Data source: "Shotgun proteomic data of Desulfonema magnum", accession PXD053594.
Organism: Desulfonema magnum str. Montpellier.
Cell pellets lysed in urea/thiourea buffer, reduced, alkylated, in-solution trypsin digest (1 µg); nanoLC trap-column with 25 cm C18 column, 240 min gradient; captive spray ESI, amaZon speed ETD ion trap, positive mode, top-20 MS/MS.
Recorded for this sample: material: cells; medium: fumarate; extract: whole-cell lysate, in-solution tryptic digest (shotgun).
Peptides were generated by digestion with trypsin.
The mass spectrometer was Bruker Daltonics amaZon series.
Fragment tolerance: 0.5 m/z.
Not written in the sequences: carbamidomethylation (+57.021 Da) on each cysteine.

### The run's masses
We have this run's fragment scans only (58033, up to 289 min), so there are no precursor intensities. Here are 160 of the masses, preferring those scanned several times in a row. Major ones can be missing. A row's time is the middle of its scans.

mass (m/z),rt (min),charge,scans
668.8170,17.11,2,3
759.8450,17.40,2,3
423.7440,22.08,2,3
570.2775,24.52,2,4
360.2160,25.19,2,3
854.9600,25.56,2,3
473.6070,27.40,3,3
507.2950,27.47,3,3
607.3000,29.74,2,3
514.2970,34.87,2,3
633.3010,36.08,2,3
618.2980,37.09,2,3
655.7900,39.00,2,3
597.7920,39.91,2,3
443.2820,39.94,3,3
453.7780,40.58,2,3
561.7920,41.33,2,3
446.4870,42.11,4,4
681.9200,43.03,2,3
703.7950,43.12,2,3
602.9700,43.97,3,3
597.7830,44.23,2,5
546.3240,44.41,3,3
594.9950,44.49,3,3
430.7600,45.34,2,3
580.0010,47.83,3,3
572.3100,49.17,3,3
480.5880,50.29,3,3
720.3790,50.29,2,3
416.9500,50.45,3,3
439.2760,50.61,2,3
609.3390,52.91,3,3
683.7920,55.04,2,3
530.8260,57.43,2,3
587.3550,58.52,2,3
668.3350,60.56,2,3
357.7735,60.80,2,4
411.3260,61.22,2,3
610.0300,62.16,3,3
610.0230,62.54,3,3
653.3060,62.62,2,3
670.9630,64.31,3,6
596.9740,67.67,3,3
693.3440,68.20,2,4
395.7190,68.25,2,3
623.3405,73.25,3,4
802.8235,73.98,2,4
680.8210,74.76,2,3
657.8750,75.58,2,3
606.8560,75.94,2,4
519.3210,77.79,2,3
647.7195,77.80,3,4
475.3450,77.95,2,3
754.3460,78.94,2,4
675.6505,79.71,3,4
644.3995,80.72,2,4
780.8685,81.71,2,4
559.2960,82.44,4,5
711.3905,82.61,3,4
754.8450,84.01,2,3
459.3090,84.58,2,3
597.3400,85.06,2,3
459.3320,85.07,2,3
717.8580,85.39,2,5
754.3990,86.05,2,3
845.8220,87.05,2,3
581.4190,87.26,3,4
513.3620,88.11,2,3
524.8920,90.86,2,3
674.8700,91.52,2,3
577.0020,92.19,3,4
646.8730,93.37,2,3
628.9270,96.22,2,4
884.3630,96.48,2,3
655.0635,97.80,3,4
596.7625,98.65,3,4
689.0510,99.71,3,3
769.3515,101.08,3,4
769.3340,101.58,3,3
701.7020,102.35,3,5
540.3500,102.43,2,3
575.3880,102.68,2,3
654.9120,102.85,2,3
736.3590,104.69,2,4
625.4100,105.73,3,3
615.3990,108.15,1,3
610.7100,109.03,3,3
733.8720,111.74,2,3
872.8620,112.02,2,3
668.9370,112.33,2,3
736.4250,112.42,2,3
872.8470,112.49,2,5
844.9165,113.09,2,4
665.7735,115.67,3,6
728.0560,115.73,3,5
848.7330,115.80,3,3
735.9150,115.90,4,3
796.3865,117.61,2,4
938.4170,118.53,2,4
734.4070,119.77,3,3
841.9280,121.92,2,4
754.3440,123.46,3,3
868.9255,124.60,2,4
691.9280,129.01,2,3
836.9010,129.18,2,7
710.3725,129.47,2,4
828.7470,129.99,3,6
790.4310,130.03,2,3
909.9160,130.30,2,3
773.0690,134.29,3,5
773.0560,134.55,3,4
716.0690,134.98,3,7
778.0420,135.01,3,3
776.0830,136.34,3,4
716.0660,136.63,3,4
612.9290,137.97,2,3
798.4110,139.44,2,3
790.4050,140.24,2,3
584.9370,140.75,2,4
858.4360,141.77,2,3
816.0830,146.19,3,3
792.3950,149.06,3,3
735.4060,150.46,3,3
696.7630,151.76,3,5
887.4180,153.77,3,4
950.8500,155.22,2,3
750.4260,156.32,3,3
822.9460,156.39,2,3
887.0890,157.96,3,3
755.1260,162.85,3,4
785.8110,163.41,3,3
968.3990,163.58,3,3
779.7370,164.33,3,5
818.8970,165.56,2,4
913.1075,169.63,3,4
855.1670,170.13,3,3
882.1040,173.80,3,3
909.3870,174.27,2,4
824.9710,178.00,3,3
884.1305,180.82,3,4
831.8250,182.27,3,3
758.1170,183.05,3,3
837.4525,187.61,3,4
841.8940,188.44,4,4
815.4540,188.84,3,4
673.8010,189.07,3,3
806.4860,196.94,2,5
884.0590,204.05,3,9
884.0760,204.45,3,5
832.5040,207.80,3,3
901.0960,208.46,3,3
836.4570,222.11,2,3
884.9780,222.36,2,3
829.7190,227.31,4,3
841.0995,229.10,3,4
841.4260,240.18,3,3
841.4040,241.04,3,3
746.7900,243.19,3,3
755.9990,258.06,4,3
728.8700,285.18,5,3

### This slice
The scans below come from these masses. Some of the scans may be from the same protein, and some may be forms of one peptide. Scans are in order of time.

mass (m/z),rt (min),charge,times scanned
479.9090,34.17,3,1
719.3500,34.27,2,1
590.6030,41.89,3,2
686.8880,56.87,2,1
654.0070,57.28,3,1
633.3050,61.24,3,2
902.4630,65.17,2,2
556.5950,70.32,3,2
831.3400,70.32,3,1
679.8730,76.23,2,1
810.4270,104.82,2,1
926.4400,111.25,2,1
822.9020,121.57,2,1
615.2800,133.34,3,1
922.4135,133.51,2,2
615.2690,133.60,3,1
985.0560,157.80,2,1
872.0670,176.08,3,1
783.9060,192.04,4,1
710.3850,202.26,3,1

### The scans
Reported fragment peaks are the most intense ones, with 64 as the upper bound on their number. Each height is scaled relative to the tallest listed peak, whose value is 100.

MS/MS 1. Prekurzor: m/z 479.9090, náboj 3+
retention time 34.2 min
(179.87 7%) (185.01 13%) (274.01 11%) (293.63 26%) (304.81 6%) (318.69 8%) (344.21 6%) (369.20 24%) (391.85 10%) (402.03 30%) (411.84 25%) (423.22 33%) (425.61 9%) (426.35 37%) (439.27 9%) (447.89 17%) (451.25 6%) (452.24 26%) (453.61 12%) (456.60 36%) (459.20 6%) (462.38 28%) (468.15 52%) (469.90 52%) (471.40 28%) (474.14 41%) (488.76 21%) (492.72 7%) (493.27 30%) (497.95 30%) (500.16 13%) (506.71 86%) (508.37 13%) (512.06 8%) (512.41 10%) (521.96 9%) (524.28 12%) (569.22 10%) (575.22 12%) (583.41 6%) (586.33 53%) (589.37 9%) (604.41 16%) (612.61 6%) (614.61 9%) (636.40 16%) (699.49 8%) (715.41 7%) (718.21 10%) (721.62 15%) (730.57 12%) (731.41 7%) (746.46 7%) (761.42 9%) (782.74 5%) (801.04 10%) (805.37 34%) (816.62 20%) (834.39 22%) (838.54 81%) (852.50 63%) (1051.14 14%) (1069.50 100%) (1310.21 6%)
Best hit: AGHLGVTSECGPPR
Certainty: near certain, 99%
Protein: Methylenetetrahydrofolate reductase (dnm_033650, A0A975BKY2)
Fragment matches: 293.63: y5 2+; 318.69: b7 2+; 369.20: y3; 402.03: y7 2+; 426.35: y4; 452.24: y8 2+; 456.60: y13 3+; 474.14: precursor-H2O 3+; 492.72: y9-H2O 2+; 497.95: b10-H2O 2+; 506.71: b10 2+; 569.22: y5-NH3; 586.33: y5; 636.40: b7; 715.41: y6; 852.50: b9; 1069.50: b11

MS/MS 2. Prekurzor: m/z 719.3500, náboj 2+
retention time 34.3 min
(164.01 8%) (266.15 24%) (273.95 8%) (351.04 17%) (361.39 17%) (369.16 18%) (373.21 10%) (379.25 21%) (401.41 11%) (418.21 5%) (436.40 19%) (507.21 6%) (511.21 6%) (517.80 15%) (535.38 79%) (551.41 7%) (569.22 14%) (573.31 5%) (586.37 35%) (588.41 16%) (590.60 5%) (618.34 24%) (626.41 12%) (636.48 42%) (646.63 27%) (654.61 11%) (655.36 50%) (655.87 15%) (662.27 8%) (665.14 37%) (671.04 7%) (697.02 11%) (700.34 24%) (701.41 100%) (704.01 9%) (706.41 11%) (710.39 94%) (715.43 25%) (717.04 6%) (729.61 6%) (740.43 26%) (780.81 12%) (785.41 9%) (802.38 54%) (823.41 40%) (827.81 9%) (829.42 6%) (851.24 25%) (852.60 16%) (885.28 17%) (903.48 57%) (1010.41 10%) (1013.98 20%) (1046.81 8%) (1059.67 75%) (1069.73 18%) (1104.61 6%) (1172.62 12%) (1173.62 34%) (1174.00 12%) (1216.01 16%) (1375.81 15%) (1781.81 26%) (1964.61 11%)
The same neutral mass as scan 1, in a different charge state and at about the same time. The peaks in common include scan 1's b7, b9, b11, y3, y5 and y6.
Best hit: AGHLGVTSECGPPR
Certainty: near certain, 99%
Protein: Methylenetetrahydrofolate reductase (dnm_033650, A0A975BKY2)
Fragment matches: 266.15: b3; 361.39: b4-H2O; 369.16: y3; 379.25: b4; 418.21: b5-H2O; 436.40: b5; 535.38: b6; 569.22: y5-NH3; 586.37: y5; 618.34: b7-H2O; 636.48: b7; 646.63: y12-H2O 2+; 655.36: y12 2+; 710.39: precursor-H2O 2+; 715.43: y6; 785.41: y7-NH3; 802.38: y7; 852.60: b9; 903.48: y8; 1059.67: y10; 1069.73: b11; 1172.62: y11

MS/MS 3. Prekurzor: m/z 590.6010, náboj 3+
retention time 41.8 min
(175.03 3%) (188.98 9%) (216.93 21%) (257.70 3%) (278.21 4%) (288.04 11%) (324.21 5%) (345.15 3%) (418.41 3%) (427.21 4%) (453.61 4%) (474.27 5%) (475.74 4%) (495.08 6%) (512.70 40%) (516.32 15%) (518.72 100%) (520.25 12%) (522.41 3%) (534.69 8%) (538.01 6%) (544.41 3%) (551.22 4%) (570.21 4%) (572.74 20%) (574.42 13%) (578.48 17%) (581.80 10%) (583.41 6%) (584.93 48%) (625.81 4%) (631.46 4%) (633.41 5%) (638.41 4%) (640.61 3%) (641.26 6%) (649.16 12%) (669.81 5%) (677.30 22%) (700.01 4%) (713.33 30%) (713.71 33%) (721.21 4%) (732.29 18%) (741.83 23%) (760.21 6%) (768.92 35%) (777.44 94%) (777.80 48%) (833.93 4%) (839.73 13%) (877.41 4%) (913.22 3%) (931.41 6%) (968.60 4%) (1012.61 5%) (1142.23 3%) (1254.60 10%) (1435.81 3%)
Best hit: SEQEEEAQHADVEIR
Certainty: near certain, 99%
Protein: Redox complex linked to DsrAB, iron-sulfur binding subunit (dsrO, A0A975GKP3)
Fragment matches: 175.03: y1; 188.98: a2; 216.93: b2; 288.04: y2; 345.15: b3; 474.27: b4; 512.70: y13-H2O 3+; 516.32: y4; 518.72: y13 3+; 520.25: y9 2+; 534.69: b9 2+; 570.21: b10 2+; 631.46: y5; 649.16: y11 2+; 677.30: b12 2+; 713.71: y12 2+; 732.29: b6; 741.83: b13 2+; 777.44: y13 2+; 839.73: y7; 931.41: b8; 1254.60: b11

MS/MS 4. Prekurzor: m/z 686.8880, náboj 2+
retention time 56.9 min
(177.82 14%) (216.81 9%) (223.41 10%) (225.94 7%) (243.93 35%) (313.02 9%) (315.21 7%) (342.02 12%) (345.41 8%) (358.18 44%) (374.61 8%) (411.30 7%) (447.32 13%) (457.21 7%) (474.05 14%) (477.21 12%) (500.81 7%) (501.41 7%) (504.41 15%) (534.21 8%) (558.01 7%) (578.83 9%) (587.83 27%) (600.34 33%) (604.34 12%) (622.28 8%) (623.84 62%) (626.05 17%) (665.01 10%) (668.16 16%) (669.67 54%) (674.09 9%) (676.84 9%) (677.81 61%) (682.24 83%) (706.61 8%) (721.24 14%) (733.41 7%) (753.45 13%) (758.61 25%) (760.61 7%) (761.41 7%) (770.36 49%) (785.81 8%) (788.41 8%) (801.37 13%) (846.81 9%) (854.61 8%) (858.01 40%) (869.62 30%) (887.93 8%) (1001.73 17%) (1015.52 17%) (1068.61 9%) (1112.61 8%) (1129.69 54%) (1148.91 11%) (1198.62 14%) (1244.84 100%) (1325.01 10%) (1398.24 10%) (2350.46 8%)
Best hit: GAPFMVAVNKNPK
Certainty: near certain, 99%
Protein: Electron transfer flavoprotein (dnm_006980, A0A975BGC6)
Fragment matches: 225.94: b3; 243.93: y2; 358.18: y3; 500.81: y9 2+; 504.41: b5; 600.34: y5; 674.09: b7; 677.81: precursor-H2O 2+; 753.45: y7-NH3; 770.36: y7; 869.62: y8; 1015.52: b10; 1112.61: b11-NH3; 1129.69: b11; 1198.62: a12; 1244.84: y11

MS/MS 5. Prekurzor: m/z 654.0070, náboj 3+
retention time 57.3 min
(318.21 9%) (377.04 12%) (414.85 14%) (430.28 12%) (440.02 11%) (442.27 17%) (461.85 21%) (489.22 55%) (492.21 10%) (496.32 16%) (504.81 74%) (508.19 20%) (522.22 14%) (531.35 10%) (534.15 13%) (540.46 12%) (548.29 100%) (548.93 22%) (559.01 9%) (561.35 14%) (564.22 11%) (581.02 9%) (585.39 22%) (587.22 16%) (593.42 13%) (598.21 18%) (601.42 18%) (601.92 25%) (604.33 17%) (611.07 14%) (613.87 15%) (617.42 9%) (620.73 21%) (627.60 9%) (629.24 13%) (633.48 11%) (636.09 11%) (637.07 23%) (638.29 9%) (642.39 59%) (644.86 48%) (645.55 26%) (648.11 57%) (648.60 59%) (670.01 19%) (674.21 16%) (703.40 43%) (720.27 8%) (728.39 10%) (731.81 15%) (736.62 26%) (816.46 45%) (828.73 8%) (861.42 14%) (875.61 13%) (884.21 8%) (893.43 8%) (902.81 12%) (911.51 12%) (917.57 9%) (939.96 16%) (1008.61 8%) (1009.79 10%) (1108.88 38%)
Best hit: RISIDKDNTTIVDGAGER
Certainty: near certain, 99%
Protein: Chaperonin GroEL (groL, A0A975BVW0)
Fragment matches: 414.85: b7 2+; 489.22: y5; 585.39: b5; 604.33: y6; 648.11: precursor-H2O 3+; 703.40: y7; 736.62: b13 2+; 816.46: y8; 893.43: b17 2+ or y17-H2O 2+; 902.81: y17 2+; 917.57: y9

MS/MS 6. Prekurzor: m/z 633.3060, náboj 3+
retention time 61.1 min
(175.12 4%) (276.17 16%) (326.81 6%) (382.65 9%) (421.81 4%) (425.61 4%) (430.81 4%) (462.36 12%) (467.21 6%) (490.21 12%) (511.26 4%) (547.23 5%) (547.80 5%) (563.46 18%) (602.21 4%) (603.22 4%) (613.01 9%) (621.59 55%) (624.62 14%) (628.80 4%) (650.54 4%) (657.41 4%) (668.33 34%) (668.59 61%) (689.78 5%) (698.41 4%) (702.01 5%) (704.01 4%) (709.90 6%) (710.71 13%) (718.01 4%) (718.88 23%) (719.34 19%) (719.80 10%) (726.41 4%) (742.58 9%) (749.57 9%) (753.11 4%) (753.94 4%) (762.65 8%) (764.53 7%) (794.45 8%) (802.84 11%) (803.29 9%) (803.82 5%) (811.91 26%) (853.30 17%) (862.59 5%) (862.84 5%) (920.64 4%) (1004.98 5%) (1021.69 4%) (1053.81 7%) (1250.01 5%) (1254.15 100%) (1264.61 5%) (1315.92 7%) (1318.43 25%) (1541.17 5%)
Best hit: NHVDAINITDNQTSVTR
Certainty: near certain, 99%
Protein: Methylenetetrahydrofolate reductase (dnm_033650, A0A975BKY2)
Fragment matches: 175.12: y1; 276.17: y2; 382.65: b7 2+; 462.36: y4; 490.21: b9 2+; 511.26: y9 2+; 547.23: b10 2+; 563.46: y5; 624.62: y11 2+; 650.54: b6; 668.59: b12 2+; 709.90: b13-H2O 2+; 710.71: b13-NH3 2+; 718.88: b13 2+; 762.65: b14 2+; 764.53: b7; 802.84: b15-H2O 2+; 811.91: b15 2+; 862.59: b16 2+; 920.64: y8; 1021.69: y9

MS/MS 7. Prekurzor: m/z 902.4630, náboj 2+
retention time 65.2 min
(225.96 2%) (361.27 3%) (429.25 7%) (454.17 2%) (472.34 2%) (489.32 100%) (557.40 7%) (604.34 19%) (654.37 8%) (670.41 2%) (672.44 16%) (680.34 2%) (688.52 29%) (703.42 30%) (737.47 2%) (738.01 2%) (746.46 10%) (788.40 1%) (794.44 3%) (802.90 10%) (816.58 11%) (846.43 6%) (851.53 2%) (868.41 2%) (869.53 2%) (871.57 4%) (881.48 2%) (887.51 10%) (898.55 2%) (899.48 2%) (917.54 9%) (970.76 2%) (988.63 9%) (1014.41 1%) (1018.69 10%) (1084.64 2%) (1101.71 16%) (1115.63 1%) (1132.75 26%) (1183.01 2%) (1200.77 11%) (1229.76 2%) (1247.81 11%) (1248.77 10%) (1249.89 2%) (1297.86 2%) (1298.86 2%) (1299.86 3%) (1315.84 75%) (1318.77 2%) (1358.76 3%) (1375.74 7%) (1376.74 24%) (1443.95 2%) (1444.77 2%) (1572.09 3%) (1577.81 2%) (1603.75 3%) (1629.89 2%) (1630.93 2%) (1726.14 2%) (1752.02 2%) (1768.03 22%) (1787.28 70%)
Relative to scan 5, this peptide measures about 156.09 Da lighter. Recurring here: that scan's y5, y6, y7, y8 and y9. Moved by the same mass: scan 5's b5 to 429.25 (b4 here).
Best hit: ISIDKDNTTIVDGAGER
Certainty: near certain, 99%
Protein: Chaperonin GroEL (groL, A0A975BVW0)
Fragment matches: 361.27: y3; 429.25: b4; 489.32: y5; 557.40: b5; 604.34: y6; 654.37: b6-H2O; 672.44: b6; 688.52: y13 2+; 703.42: y7; 816.58: y8; 869.53: b8-H2O; 887.51: b8; 917.54: y9; 988.63: b9; 1018.69: y10; 1084.64: b10-NH3; 1101.71: b10; 1115.63: y11-NH3; 1132.75: y11; 1200.77: b11; 1247.81: y12; 1248.77: y12 isotope; 1297.86: b12-H2O; 1298.86: b12-NH3; 1315.84: b12; 1358.76: y13-NH3; 1375.74: y13; 1603.75: y15; 1629.89: b16

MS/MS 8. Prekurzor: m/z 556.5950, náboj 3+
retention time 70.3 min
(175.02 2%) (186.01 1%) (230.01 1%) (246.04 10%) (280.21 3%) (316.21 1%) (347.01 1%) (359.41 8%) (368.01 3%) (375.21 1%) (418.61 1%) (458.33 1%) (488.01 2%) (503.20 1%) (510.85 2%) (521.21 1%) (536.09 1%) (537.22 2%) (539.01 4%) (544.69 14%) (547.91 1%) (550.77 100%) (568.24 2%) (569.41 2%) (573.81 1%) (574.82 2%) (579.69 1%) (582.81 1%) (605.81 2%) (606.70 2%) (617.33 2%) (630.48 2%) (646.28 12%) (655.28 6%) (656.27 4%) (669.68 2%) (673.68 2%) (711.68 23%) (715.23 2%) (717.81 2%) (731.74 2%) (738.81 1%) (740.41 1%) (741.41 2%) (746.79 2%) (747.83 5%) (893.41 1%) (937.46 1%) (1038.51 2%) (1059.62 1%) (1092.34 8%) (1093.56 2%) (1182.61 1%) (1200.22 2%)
Best hit: TSDMAGDGTTTATVLAR
Certainty: near certain, 99%
Protein: Chaperonin GroEL (groL, A0A975BVW0)
Fragment matches: 246.04: y2; 280.21: y5 2+; 359.41: y3; 368.01: b8 2+; 510.85: b11-H2O 2+; 544.69: y11-H2O 2+; 550.77: precursor-H2O 3+; 646.28: b14-H2O 2+; 655.28: b14 2+; 711.68: b15 2+; 747.83: b16 2+; 1038.51: b11

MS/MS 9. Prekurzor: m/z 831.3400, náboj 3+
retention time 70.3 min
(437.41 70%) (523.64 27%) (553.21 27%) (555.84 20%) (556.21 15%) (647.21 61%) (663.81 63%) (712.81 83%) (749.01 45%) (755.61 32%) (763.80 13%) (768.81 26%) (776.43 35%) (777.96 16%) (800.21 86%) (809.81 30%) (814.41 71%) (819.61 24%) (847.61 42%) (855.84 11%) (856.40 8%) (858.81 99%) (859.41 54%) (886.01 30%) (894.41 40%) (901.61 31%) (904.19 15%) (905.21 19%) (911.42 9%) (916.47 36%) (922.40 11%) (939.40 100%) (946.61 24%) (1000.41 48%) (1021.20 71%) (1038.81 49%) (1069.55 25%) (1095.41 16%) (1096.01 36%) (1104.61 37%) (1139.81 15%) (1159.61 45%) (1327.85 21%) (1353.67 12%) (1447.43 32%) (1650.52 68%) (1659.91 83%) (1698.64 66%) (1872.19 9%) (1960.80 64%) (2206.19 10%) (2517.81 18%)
Best hit: THNVPDVMDTENAEYDEDNQR
Certainty: near certain, 99%
Protein: Redox complex linked to DsrAB, iron-sulfur binding subunit (dsrO, A0A975GKP3)
Fragment matches: 555.84: b10 2+; 712.81: b13 2+; 768.81: b14-NH3 2+ or b14-H2O 2+; 776.43: y6; 800.21: y13 2+; 856.40: y14-H2O 2+; 858.81: b15 2+; 894.41: b8; 916.47: b16 2+; 922.40: y7-NH3; 939.40: y7; 1021.20: y17 2+; 1038.81: b18 2+; 1095.41: b19 2+; 1159.61: b20 2+; 1353.67: b12; 1960.80: b17

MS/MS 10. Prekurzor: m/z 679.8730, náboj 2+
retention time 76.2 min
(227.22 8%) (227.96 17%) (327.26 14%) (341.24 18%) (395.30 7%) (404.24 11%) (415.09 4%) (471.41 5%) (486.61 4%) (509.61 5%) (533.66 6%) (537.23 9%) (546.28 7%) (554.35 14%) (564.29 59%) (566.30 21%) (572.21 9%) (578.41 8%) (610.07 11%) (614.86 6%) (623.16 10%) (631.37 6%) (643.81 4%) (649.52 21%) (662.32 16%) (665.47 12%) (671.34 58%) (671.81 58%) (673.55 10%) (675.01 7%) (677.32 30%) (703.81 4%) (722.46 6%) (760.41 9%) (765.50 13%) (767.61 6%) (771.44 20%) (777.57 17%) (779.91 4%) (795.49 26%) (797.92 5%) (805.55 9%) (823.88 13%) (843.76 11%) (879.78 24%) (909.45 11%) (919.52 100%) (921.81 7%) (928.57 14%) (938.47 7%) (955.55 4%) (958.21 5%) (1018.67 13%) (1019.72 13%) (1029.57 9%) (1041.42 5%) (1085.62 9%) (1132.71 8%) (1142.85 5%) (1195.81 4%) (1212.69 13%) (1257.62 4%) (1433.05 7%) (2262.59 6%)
Best hit: INLVNQICEQK
Certainty: near certain, 99%
Protein: Enoyl-CoA hydratase/isomerase family protein (dnm_037080, A0A975GNE1)
Fragment matches: 227.96: b2; 341.24: b3; 404.24: y3; 537.23: b5-NH3; 546.28: y4-H2O; 554.35: b5; 564.29: y4; 566.30: y9 2+; 623.16: y10 2+; 665.47: b6-NH3; 671.34: precursor-H2O 2+; 671.81: precursor-NH3 2+; 677.32: y5; 767.61: a7; 777.57: b7-H2O; 795.49: b7; 805.55: y6; 919.52: y7; 938.47: b8-NH3; 955.55: b8; 1018.67: y8; 1212.69: b10

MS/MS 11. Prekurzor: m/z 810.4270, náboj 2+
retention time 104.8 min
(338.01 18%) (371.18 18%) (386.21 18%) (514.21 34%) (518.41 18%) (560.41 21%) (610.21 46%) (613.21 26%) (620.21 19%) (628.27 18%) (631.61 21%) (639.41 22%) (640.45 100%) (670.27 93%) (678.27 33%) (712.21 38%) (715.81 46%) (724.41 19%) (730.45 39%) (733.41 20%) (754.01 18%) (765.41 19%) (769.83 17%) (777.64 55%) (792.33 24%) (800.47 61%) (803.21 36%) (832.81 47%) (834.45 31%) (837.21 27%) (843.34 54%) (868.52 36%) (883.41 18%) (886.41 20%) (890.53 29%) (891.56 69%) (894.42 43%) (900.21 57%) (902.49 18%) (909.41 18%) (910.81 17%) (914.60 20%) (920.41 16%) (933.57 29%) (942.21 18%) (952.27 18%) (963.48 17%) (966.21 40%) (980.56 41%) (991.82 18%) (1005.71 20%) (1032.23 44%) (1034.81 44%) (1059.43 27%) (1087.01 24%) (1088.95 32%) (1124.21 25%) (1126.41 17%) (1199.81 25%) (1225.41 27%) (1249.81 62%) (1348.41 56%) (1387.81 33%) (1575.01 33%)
Best hit: VGIMDVDIHGPDVPR
Certainty: near certain, 99%
Protein: Iron-sulfur cluster carrier protein (dnm_053950, A0A975BPR7)
Fragment matches: 371.18: y3; 640.45: y6; 730.45: b7; 777.64: y7; 843.34: b8; 890.53: y8; 980.56: b9; 1005.71: y9; 1249.81: b12

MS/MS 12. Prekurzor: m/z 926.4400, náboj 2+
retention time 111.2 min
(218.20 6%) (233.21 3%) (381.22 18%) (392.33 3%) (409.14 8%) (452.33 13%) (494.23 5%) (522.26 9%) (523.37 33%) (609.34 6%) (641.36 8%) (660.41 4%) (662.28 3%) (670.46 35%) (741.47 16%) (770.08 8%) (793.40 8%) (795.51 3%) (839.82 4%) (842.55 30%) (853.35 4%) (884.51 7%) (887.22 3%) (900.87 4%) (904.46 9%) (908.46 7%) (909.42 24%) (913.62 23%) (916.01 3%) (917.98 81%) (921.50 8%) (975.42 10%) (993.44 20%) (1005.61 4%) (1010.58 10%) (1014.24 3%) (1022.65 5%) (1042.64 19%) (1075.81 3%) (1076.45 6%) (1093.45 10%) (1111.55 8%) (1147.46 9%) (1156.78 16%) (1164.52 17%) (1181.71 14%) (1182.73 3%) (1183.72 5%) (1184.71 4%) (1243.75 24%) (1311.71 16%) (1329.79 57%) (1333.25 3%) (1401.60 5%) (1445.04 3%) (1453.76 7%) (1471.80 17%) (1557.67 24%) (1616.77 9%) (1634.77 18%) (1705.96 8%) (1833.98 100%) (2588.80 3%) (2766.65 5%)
Best hit: MYNLSSNEATAFAAYAK
Certainty: near certain, 99%
Protein: Methyl-viologen-reducing hydrogenase family protein (dnm_036630, A0A975GNC5)
Fragment matches: 218.20: y2; 381.22: a3 or y3; 392.33: b3-NH3; 409.14: b3; 452.33: y4; 494.23: a4; 522.26: b4; 523.37: y5; 609.34: b5; 670.46: y6; 741.47: y7; 793.40: b7-NH3; 842.55: y8; 913.62: y9; 921.50: b8-H2O; 993.44: b9-NH3; 1010.58: b9; 1042.64: y10; 1093.45: b10-H2O; 1111.55: b10; 1156.78: y11; 1164.52: b11-H2O; 1243.75: y12; 1311.71: b12-H2O; 1329.79: b12; 1453.76: b14-H2O; 1471.80: b14; 1557.67: y15; 1616.77: b15-H2O; 1634.77: b15; 1705.96: b16

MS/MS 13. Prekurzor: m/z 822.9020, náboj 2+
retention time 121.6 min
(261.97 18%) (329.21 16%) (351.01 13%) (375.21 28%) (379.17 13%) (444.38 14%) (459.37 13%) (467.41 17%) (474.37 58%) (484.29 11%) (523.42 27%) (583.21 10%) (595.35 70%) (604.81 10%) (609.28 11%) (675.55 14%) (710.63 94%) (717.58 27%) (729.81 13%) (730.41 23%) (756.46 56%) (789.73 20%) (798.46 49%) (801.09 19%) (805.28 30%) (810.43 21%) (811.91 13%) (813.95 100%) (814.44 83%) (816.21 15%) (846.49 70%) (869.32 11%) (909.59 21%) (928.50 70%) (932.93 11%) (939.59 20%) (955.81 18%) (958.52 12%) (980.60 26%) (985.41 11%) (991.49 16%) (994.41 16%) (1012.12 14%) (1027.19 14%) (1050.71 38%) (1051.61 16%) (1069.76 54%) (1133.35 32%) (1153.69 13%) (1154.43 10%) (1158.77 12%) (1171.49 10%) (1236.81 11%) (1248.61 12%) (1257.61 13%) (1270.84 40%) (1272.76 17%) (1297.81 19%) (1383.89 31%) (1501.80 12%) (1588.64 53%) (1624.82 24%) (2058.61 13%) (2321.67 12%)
Best hit: (pyro)-QIANNAGFEGSVVIDK
Certainty: near certain, 99%
Protein: Chaperonin GroEL (groL, A0A975BVW0)
Fragment matches: 261.97: y2; 375.21: y3; 474.37: y4; 595.35: b6; 675.55: y13 2+; 717.58: y7; 813.95: precursor-H2O 2+; 846.49: y8; 928.50: b9; 985.41: b10; 1050.71: y10; 1051.61: y10 isotope; 1153.69: b12-H2O; 1171.49: b12; 1270.84: b13; 1383.89: b14

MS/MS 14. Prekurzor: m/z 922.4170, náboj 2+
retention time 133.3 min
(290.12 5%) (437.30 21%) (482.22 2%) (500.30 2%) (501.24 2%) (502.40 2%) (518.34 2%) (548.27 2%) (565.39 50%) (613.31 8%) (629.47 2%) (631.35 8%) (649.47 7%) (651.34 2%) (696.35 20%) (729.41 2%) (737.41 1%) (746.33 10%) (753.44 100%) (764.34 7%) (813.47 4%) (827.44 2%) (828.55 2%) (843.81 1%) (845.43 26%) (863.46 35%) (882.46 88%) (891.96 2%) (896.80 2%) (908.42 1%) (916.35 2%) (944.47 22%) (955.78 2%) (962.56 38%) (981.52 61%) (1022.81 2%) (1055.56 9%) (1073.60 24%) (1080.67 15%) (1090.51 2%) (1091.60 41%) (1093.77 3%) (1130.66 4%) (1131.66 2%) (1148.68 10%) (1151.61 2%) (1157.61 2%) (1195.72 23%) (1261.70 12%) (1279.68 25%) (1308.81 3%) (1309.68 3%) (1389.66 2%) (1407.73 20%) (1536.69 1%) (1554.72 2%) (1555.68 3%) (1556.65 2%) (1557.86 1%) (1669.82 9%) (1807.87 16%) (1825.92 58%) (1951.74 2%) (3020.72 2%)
Best hit: SMDTTLDVVEGMQFDR
Certainty: near certain, 99%
Protein: Chaperonin GroEL (groL, A0A975BVW0)
Fragment matches: 290.12: y2; 437.30: y3; 518.34: b5-H2O; 565.39: y4; 631.35: b6-H2O; 649.47: b6; 696.35: y5; 746.33: b7-H2O; 753.44: y6; 764.34: b7; 813.47: y14 2+; 845.43: b8-H2O; 863.46: b8; 882.46: y7; 944.47: b9-H2O; 962.56: b9; 981.52: y8; 1073.60: b10-H2O; 1080.67: y9; 1091.60: b10; 1130.66: b11-H2O; 1131.66: b11-H2O isotope; 1148.68: b11; 1195.72: y10; 1261.70: b12-H2O; 1279.68: b12; 1308.81: y11; 1389.66: b13-H2O; 1407.73: b13; 1536.69: b14-H2O; 1554.72: b14; 1669.82: b15

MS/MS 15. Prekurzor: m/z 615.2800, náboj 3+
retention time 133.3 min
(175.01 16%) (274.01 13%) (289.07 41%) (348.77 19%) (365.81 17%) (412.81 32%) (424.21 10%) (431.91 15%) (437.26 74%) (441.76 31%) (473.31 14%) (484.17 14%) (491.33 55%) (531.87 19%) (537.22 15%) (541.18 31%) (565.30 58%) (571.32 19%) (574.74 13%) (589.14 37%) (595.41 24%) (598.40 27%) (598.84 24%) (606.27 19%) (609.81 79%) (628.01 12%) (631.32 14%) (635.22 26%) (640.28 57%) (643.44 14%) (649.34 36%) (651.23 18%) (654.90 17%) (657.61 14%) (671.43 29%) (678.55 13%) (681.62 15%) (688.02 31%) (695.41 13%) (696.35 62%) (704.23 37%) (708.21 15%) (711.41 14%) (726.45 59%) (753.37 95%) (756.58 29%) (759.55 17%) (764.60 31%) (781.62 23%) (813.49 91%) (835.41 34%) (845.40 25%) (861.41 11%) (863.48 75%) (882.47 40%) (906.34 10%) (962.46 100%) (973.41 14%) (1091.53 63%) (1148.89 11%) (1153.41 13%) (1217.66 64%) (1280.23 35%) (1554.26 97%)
The same neutral mass as scan 14, in a different charge state and at about the same time. Shared peaks include that scan's b9, b10, y3, y4, y5, y6, y7 and y14 2+.
Best hit: SMDTTLDVVEGMQFDR
Certainty: near certain, 99%
Protein: Chaperonin GroEL (groL, A0A975BVW0)
Fragment matches: 175.01: y1; 348.77: y5 2+; 437.26: y3; 441.76: y7 2+; 491.33: y8 2+; 531.87: y9-H2O 2+; 537.22: b10-H2O 2+; 541.18: y9 2+; 565.30: y4; 574.74: b11 2+; 598.40: y10 2+; 631.32: b6-H2O or b12-H2O 2+; 640.28: b12 2+; 649.34: b6; 654.90: y11 2+; 695.41: b13-H2O 2+; 696.35: y5; 704.23: b13 2+; 753.37: y6; 813.49: y14 2+; 835.41: b15 2+; 845.40: b8-H2O; 863.48: b8; 882.47: y7; 962.46: b9; 1091.53: b10

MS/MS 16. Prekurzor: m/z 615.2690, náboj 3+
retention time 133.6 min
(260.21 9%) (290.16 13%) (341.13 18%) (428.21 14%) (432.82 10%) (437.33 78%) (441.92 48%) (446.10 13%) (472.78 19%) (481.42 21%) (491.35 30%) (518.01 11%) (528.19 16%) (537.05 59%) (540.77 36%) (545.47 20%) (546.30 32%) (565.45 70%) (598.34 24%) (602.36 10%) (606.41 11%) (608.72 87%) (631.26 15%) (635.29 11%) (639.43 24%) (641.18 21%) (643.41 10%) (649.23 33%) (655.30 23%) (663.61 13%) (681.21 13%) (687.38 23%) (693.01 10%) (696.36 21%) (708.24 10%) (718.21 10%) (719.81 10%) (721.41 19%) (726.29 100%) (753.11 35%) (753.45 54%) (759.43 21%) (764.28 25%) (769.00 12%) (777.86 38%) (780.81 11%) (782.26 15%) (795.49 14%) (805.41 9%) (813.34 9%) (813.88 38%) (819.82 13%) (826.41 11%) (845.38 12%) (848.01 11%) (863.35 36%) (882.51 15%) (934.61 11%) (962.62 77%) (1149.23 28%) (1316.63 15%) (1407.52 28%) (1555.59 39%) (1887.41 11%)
Same precursor as scan 15 and at about the same time. Recurring here: that scan's y6, y7, y7 2+, y8 2+, y9 2+, y10 2+, y11 2+ and y14 2+.
Best hit: SMDTTLDVVEGMQFDR
Certainty: near certain, 99%
Protein: Chaperonin GroEL (groL, A0A975BVW0)
Fragment matches: 290.16: y2; 437.33: y3; 441.92: y7 2+; 472.78: b9-H2O 2+; 491.35: y8 2+; 540.77: y9 2+; 546.30: b10 2+; 565.45: y4; 598.34: y10 2+; 631.26: b6-H2O or b12-H2O 2+; 649.23: b6; 655.30: y11 2+; 696.36: y5; 753.45: y6; 764.28: b7; 769.00: b14-H2O 2+; 777.86: b14 2+; 813.34: y14 2+; 826.41: b15-H2O 2+; 845.38: b8-H2O; 863.35: b8; 882.51: y7; 962.62: b9; 1407.52: b13

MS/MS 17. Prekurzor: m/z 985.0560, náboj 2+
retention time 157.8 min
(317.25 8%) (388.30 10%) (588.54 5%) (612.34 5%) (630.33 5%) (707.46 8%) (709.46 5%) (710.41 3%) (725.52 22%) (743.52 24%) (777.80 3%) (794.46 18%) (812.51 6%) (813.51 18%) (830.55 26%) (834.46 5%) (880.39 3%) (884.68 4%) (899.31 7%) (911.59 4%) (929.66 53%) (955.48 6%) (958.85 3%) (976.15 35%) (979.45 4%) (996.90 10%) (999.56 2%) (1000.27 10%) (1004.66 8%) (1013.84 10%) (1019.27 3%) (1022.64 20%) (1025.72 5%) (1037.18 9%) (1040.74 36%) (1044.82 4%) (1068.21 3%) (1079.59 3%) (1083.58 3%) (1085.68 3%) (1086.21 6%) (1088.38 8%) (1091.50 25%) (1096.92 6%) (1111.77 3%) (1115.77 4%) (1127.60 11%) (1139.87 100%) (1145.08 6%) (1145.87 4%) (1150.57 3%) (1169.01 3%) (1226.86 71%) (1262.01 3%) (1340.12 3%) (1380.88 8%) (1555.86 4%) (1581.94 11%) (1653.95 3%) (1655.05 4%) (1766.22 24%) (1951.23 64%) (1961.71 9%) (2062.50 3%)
Best hit: TTVITNLSPLPPFTVAIGK
Certainty: near certain, 99%
Protein: Indolepyruvate oxidoreductase subunit IorB (dnm_055670, A0A975BPZ4)
Fragment matches: 317.25: y3; 388.30: y4; 588.54: y6; 612.34: b6-H2O; 630.33: b6; 725.52: b7-H2O; 743.52: b7; 812.51: b8-H2O; 813.51: b8-NH3; 830.55: b8; 911.59: y9-H2O; 929.66: y9; 976.15: precursor-H2O 2+; 1022.64: b10-H2O; 1025.72: y10-NH3; 1040.74: b10; 1139.87: y11; 1226.86: y12; 1581.94: b15; 1766.22: b17

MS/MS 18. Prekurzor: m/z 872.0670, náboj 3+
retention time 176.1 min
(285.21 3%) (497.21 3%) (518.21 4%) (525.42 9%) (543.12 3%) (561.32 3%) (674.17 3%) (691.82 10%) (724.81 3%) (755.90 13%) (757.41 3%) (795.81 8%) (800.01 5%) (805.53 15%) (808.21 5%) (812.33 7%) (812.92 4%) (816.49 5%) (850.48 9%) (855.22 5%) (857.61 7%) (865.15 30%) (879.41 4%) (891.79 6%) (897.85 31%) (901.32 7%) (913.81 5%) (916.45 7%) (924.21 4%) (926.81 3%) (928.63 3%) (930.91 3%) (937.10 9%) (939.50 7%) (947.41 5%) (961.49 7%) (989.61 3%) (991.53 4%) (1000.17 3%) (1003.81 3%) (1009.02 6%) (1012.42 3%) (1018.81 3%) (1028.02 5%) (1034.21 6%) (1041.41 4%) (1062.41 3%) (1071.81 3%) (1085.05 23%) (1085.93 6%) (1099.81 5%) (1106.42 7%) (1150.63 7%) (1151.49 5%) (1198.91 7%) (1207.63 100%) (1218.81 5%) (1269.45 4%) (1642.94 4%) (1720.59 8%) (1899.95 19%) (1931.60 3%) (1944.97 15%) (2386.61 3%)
Best hit: TVNMDIFGLIENMSGFSCPHCGK
Certainty: very likely, 90%
Protein: Iron-sulfur cluster carrier protein (dnm_053950, A0A975BPR7)
Fragment matches: 525.42: y9 2+; 543.12: b5-H2O; 561.32: b5; 755.90: y13 2+; 805.53: y21 3+; 850.48: a8; 897.85: y16 2+; 991.53: b9; 1000.17: b18-H2O 2+; 1009.02: b18 2+; 1085.05: y19 2+; 1150.63: y20 2+; 1207.63: y21 2+

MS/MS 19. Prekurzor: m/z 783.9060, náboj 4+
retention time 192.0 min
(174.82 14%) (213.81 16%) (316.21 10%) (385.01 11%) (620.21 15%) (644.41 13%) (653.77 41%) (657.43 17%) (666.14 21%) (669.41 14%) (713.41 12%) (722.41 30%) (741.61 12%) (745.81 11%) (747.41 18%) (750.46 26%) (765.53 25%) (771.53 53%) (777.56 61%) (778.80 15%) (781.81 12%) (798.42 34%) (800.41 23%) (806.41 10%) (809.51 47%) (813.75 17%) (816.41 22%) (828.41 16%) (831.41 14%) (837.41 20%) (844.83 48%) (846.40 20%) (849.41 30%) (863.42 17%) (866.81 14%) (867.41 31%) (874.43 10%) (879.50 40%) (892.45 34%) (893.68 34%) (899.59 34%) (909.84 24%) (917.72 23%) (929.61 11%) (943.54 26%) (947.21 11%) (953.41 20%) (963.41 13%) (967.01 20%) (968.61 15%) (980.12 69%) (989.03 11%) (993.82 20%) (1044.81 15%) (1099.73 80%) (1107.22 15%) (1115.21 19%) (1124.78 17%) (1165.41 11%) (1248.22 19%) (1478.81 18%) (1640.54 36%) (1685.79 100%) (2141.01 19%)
Best hit: unidentified

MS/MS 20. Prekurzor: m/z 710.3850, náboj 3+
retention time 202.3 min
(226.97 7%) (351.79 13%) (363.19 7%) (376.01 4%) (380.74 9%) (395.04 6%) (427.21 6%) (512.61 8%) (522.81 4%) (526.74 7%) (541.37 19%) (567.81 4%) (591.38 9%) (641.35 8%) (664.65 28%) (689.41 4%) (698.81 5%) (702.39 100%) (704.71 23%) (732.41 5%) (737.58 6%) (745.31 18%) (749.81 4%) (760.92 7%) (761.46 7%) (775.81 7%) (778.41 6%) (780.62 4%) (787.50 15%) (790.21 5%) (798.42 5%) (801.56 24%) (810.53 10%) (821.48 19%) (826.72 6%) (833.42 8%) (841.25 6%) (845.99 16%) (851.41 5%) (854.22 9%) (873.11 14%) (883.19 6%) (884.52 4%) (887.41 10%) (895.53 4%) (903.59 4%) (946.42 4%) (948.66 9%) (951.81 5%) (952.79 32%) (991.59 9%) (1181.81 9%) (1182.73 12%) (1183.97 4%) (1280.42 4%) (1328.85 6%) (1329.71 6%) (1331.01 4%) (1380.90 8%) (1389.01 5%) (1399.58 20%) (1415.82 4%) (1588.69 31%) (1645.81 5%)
Best hit: VADVGVVADILEFVPELSEK
Certainty: very likely, 90%
Protein: Electron transfer flavoprotein (dnm_006980, A0A975BGC6)
Fragment matches: 351.79: y6 2+; 363.19: y3; 541.37: b6; 591.38: b12 2+; 702.39: y6; 704.71: precursor-H2O 3+; 745.31: y13 2+; 801.56: y7; 873.11: y16 2+; 948.66: y8; 1181.81: b12; 1328.85: b13; 1329.71: b13 isotope; 1588.69: y14

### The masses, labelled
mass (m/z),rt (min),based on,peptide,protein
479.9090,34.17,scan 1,AGHLGVTSECGPPR,Methylenetetrahydrofolate reductase (A0A975BKY2)
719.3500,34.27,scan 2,AGHLGVTSECGPPR,Methylenetetrahydrofolate reductase (A0A975BKY2)
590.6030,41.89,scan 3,SEQEEEAQHADVEIR,dsrO
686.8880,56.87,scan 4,GAPFMVAVNKNPK,Electron transfer flavoprotein (A0A975BGC6)
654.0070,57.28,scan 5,RISIDKDNTTIVDGAGER,groL
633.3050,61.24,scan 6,NHVDAINITDNQTSVTR,Methylenetetrahydrofolate reductase (A0A975BKY2)
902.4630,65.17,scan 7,ISIDKDNTTIVDGAGER,groL
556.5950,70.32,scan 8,TSDMAGDGTTTATVLAR,groL
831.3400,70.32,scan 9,THNVPDVMDTENAEYDEDNQR,dsrO
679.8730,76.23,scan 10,INLVNQICEQK,Enoyl-CoA hydratase/isomerase family protein (A0A975GNE1)
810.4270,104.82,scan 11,VGIMDVDIHGPDVPR,Iron-sulfur cluster carrier protein (A0A975BPR7)
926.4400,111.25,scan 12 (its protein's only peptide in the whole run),MYNLSSNEATAFAAYAK,Methyl-viologen-reducing hydrogenase family protein (A0A975GNC5) (rests on one peptide)
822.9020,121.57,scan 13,(pyro)-QIANNAGFEGSVVIDK,groL
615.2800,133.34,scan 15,SMDTTLDVVEGMQFDR,groL
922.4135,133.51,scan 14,SMDTTLDVVEGMQFDR,groL
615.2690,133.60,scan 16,SMDTTLDVVEGMQFDR,groL
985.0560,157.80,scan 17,TTVITNLSPLPPFTVAIGK,Indolepyruvate oxidoreductase subunit IorB (A0A975BPZ4)
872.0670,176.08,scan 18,TVNMDIFGLIENMSGFSCPHCGK,Iron-sulfur cluster carrier protein (A0A975BPR7)
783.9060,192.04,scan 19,not assigned,-
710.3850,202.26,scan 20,VADVGVVADILEFVPELSEK,Electron transfer flavoprotein (A0A975BGC6)

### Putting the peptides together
- Scans 1, 2 and 6: 2 peptides of Methylenetetrahydrofolate reductase (dnm_033650, A0A975BKY2). These scans cover residues 15-28 and 44-60 of its 311 residues.
- Scans 3 and 9: 2 peptides of Redox complex linked to DsrAB, iron-sulfur binding subunit (dsrO, A0A975GKP3). These scans cover residues 31-45 and 81-101 of its 276 residues.
- Scans 4 and 20: 2 peptides of Electron transfer flavoprotein (dnm_006980, A0A975BGC6). These scans cover residues 277-289 and 295-314 of its 319 residues.
- Scans 5, 7, 8, 13, 14, 15 and 16: 5 peptides of Chaperonin GroEL (groL, A0A975BVW0). These scans cover residues 80-96, 181-196, 321-338 and 451-466 of its 548 residues.
- Scans 11 and 18: 2 peptides of Iron-sulfur cluster carrier protein (dnm_053950, A0A975BPR7). These scans cover residues 65-79 and 193-215 of its 281 residues.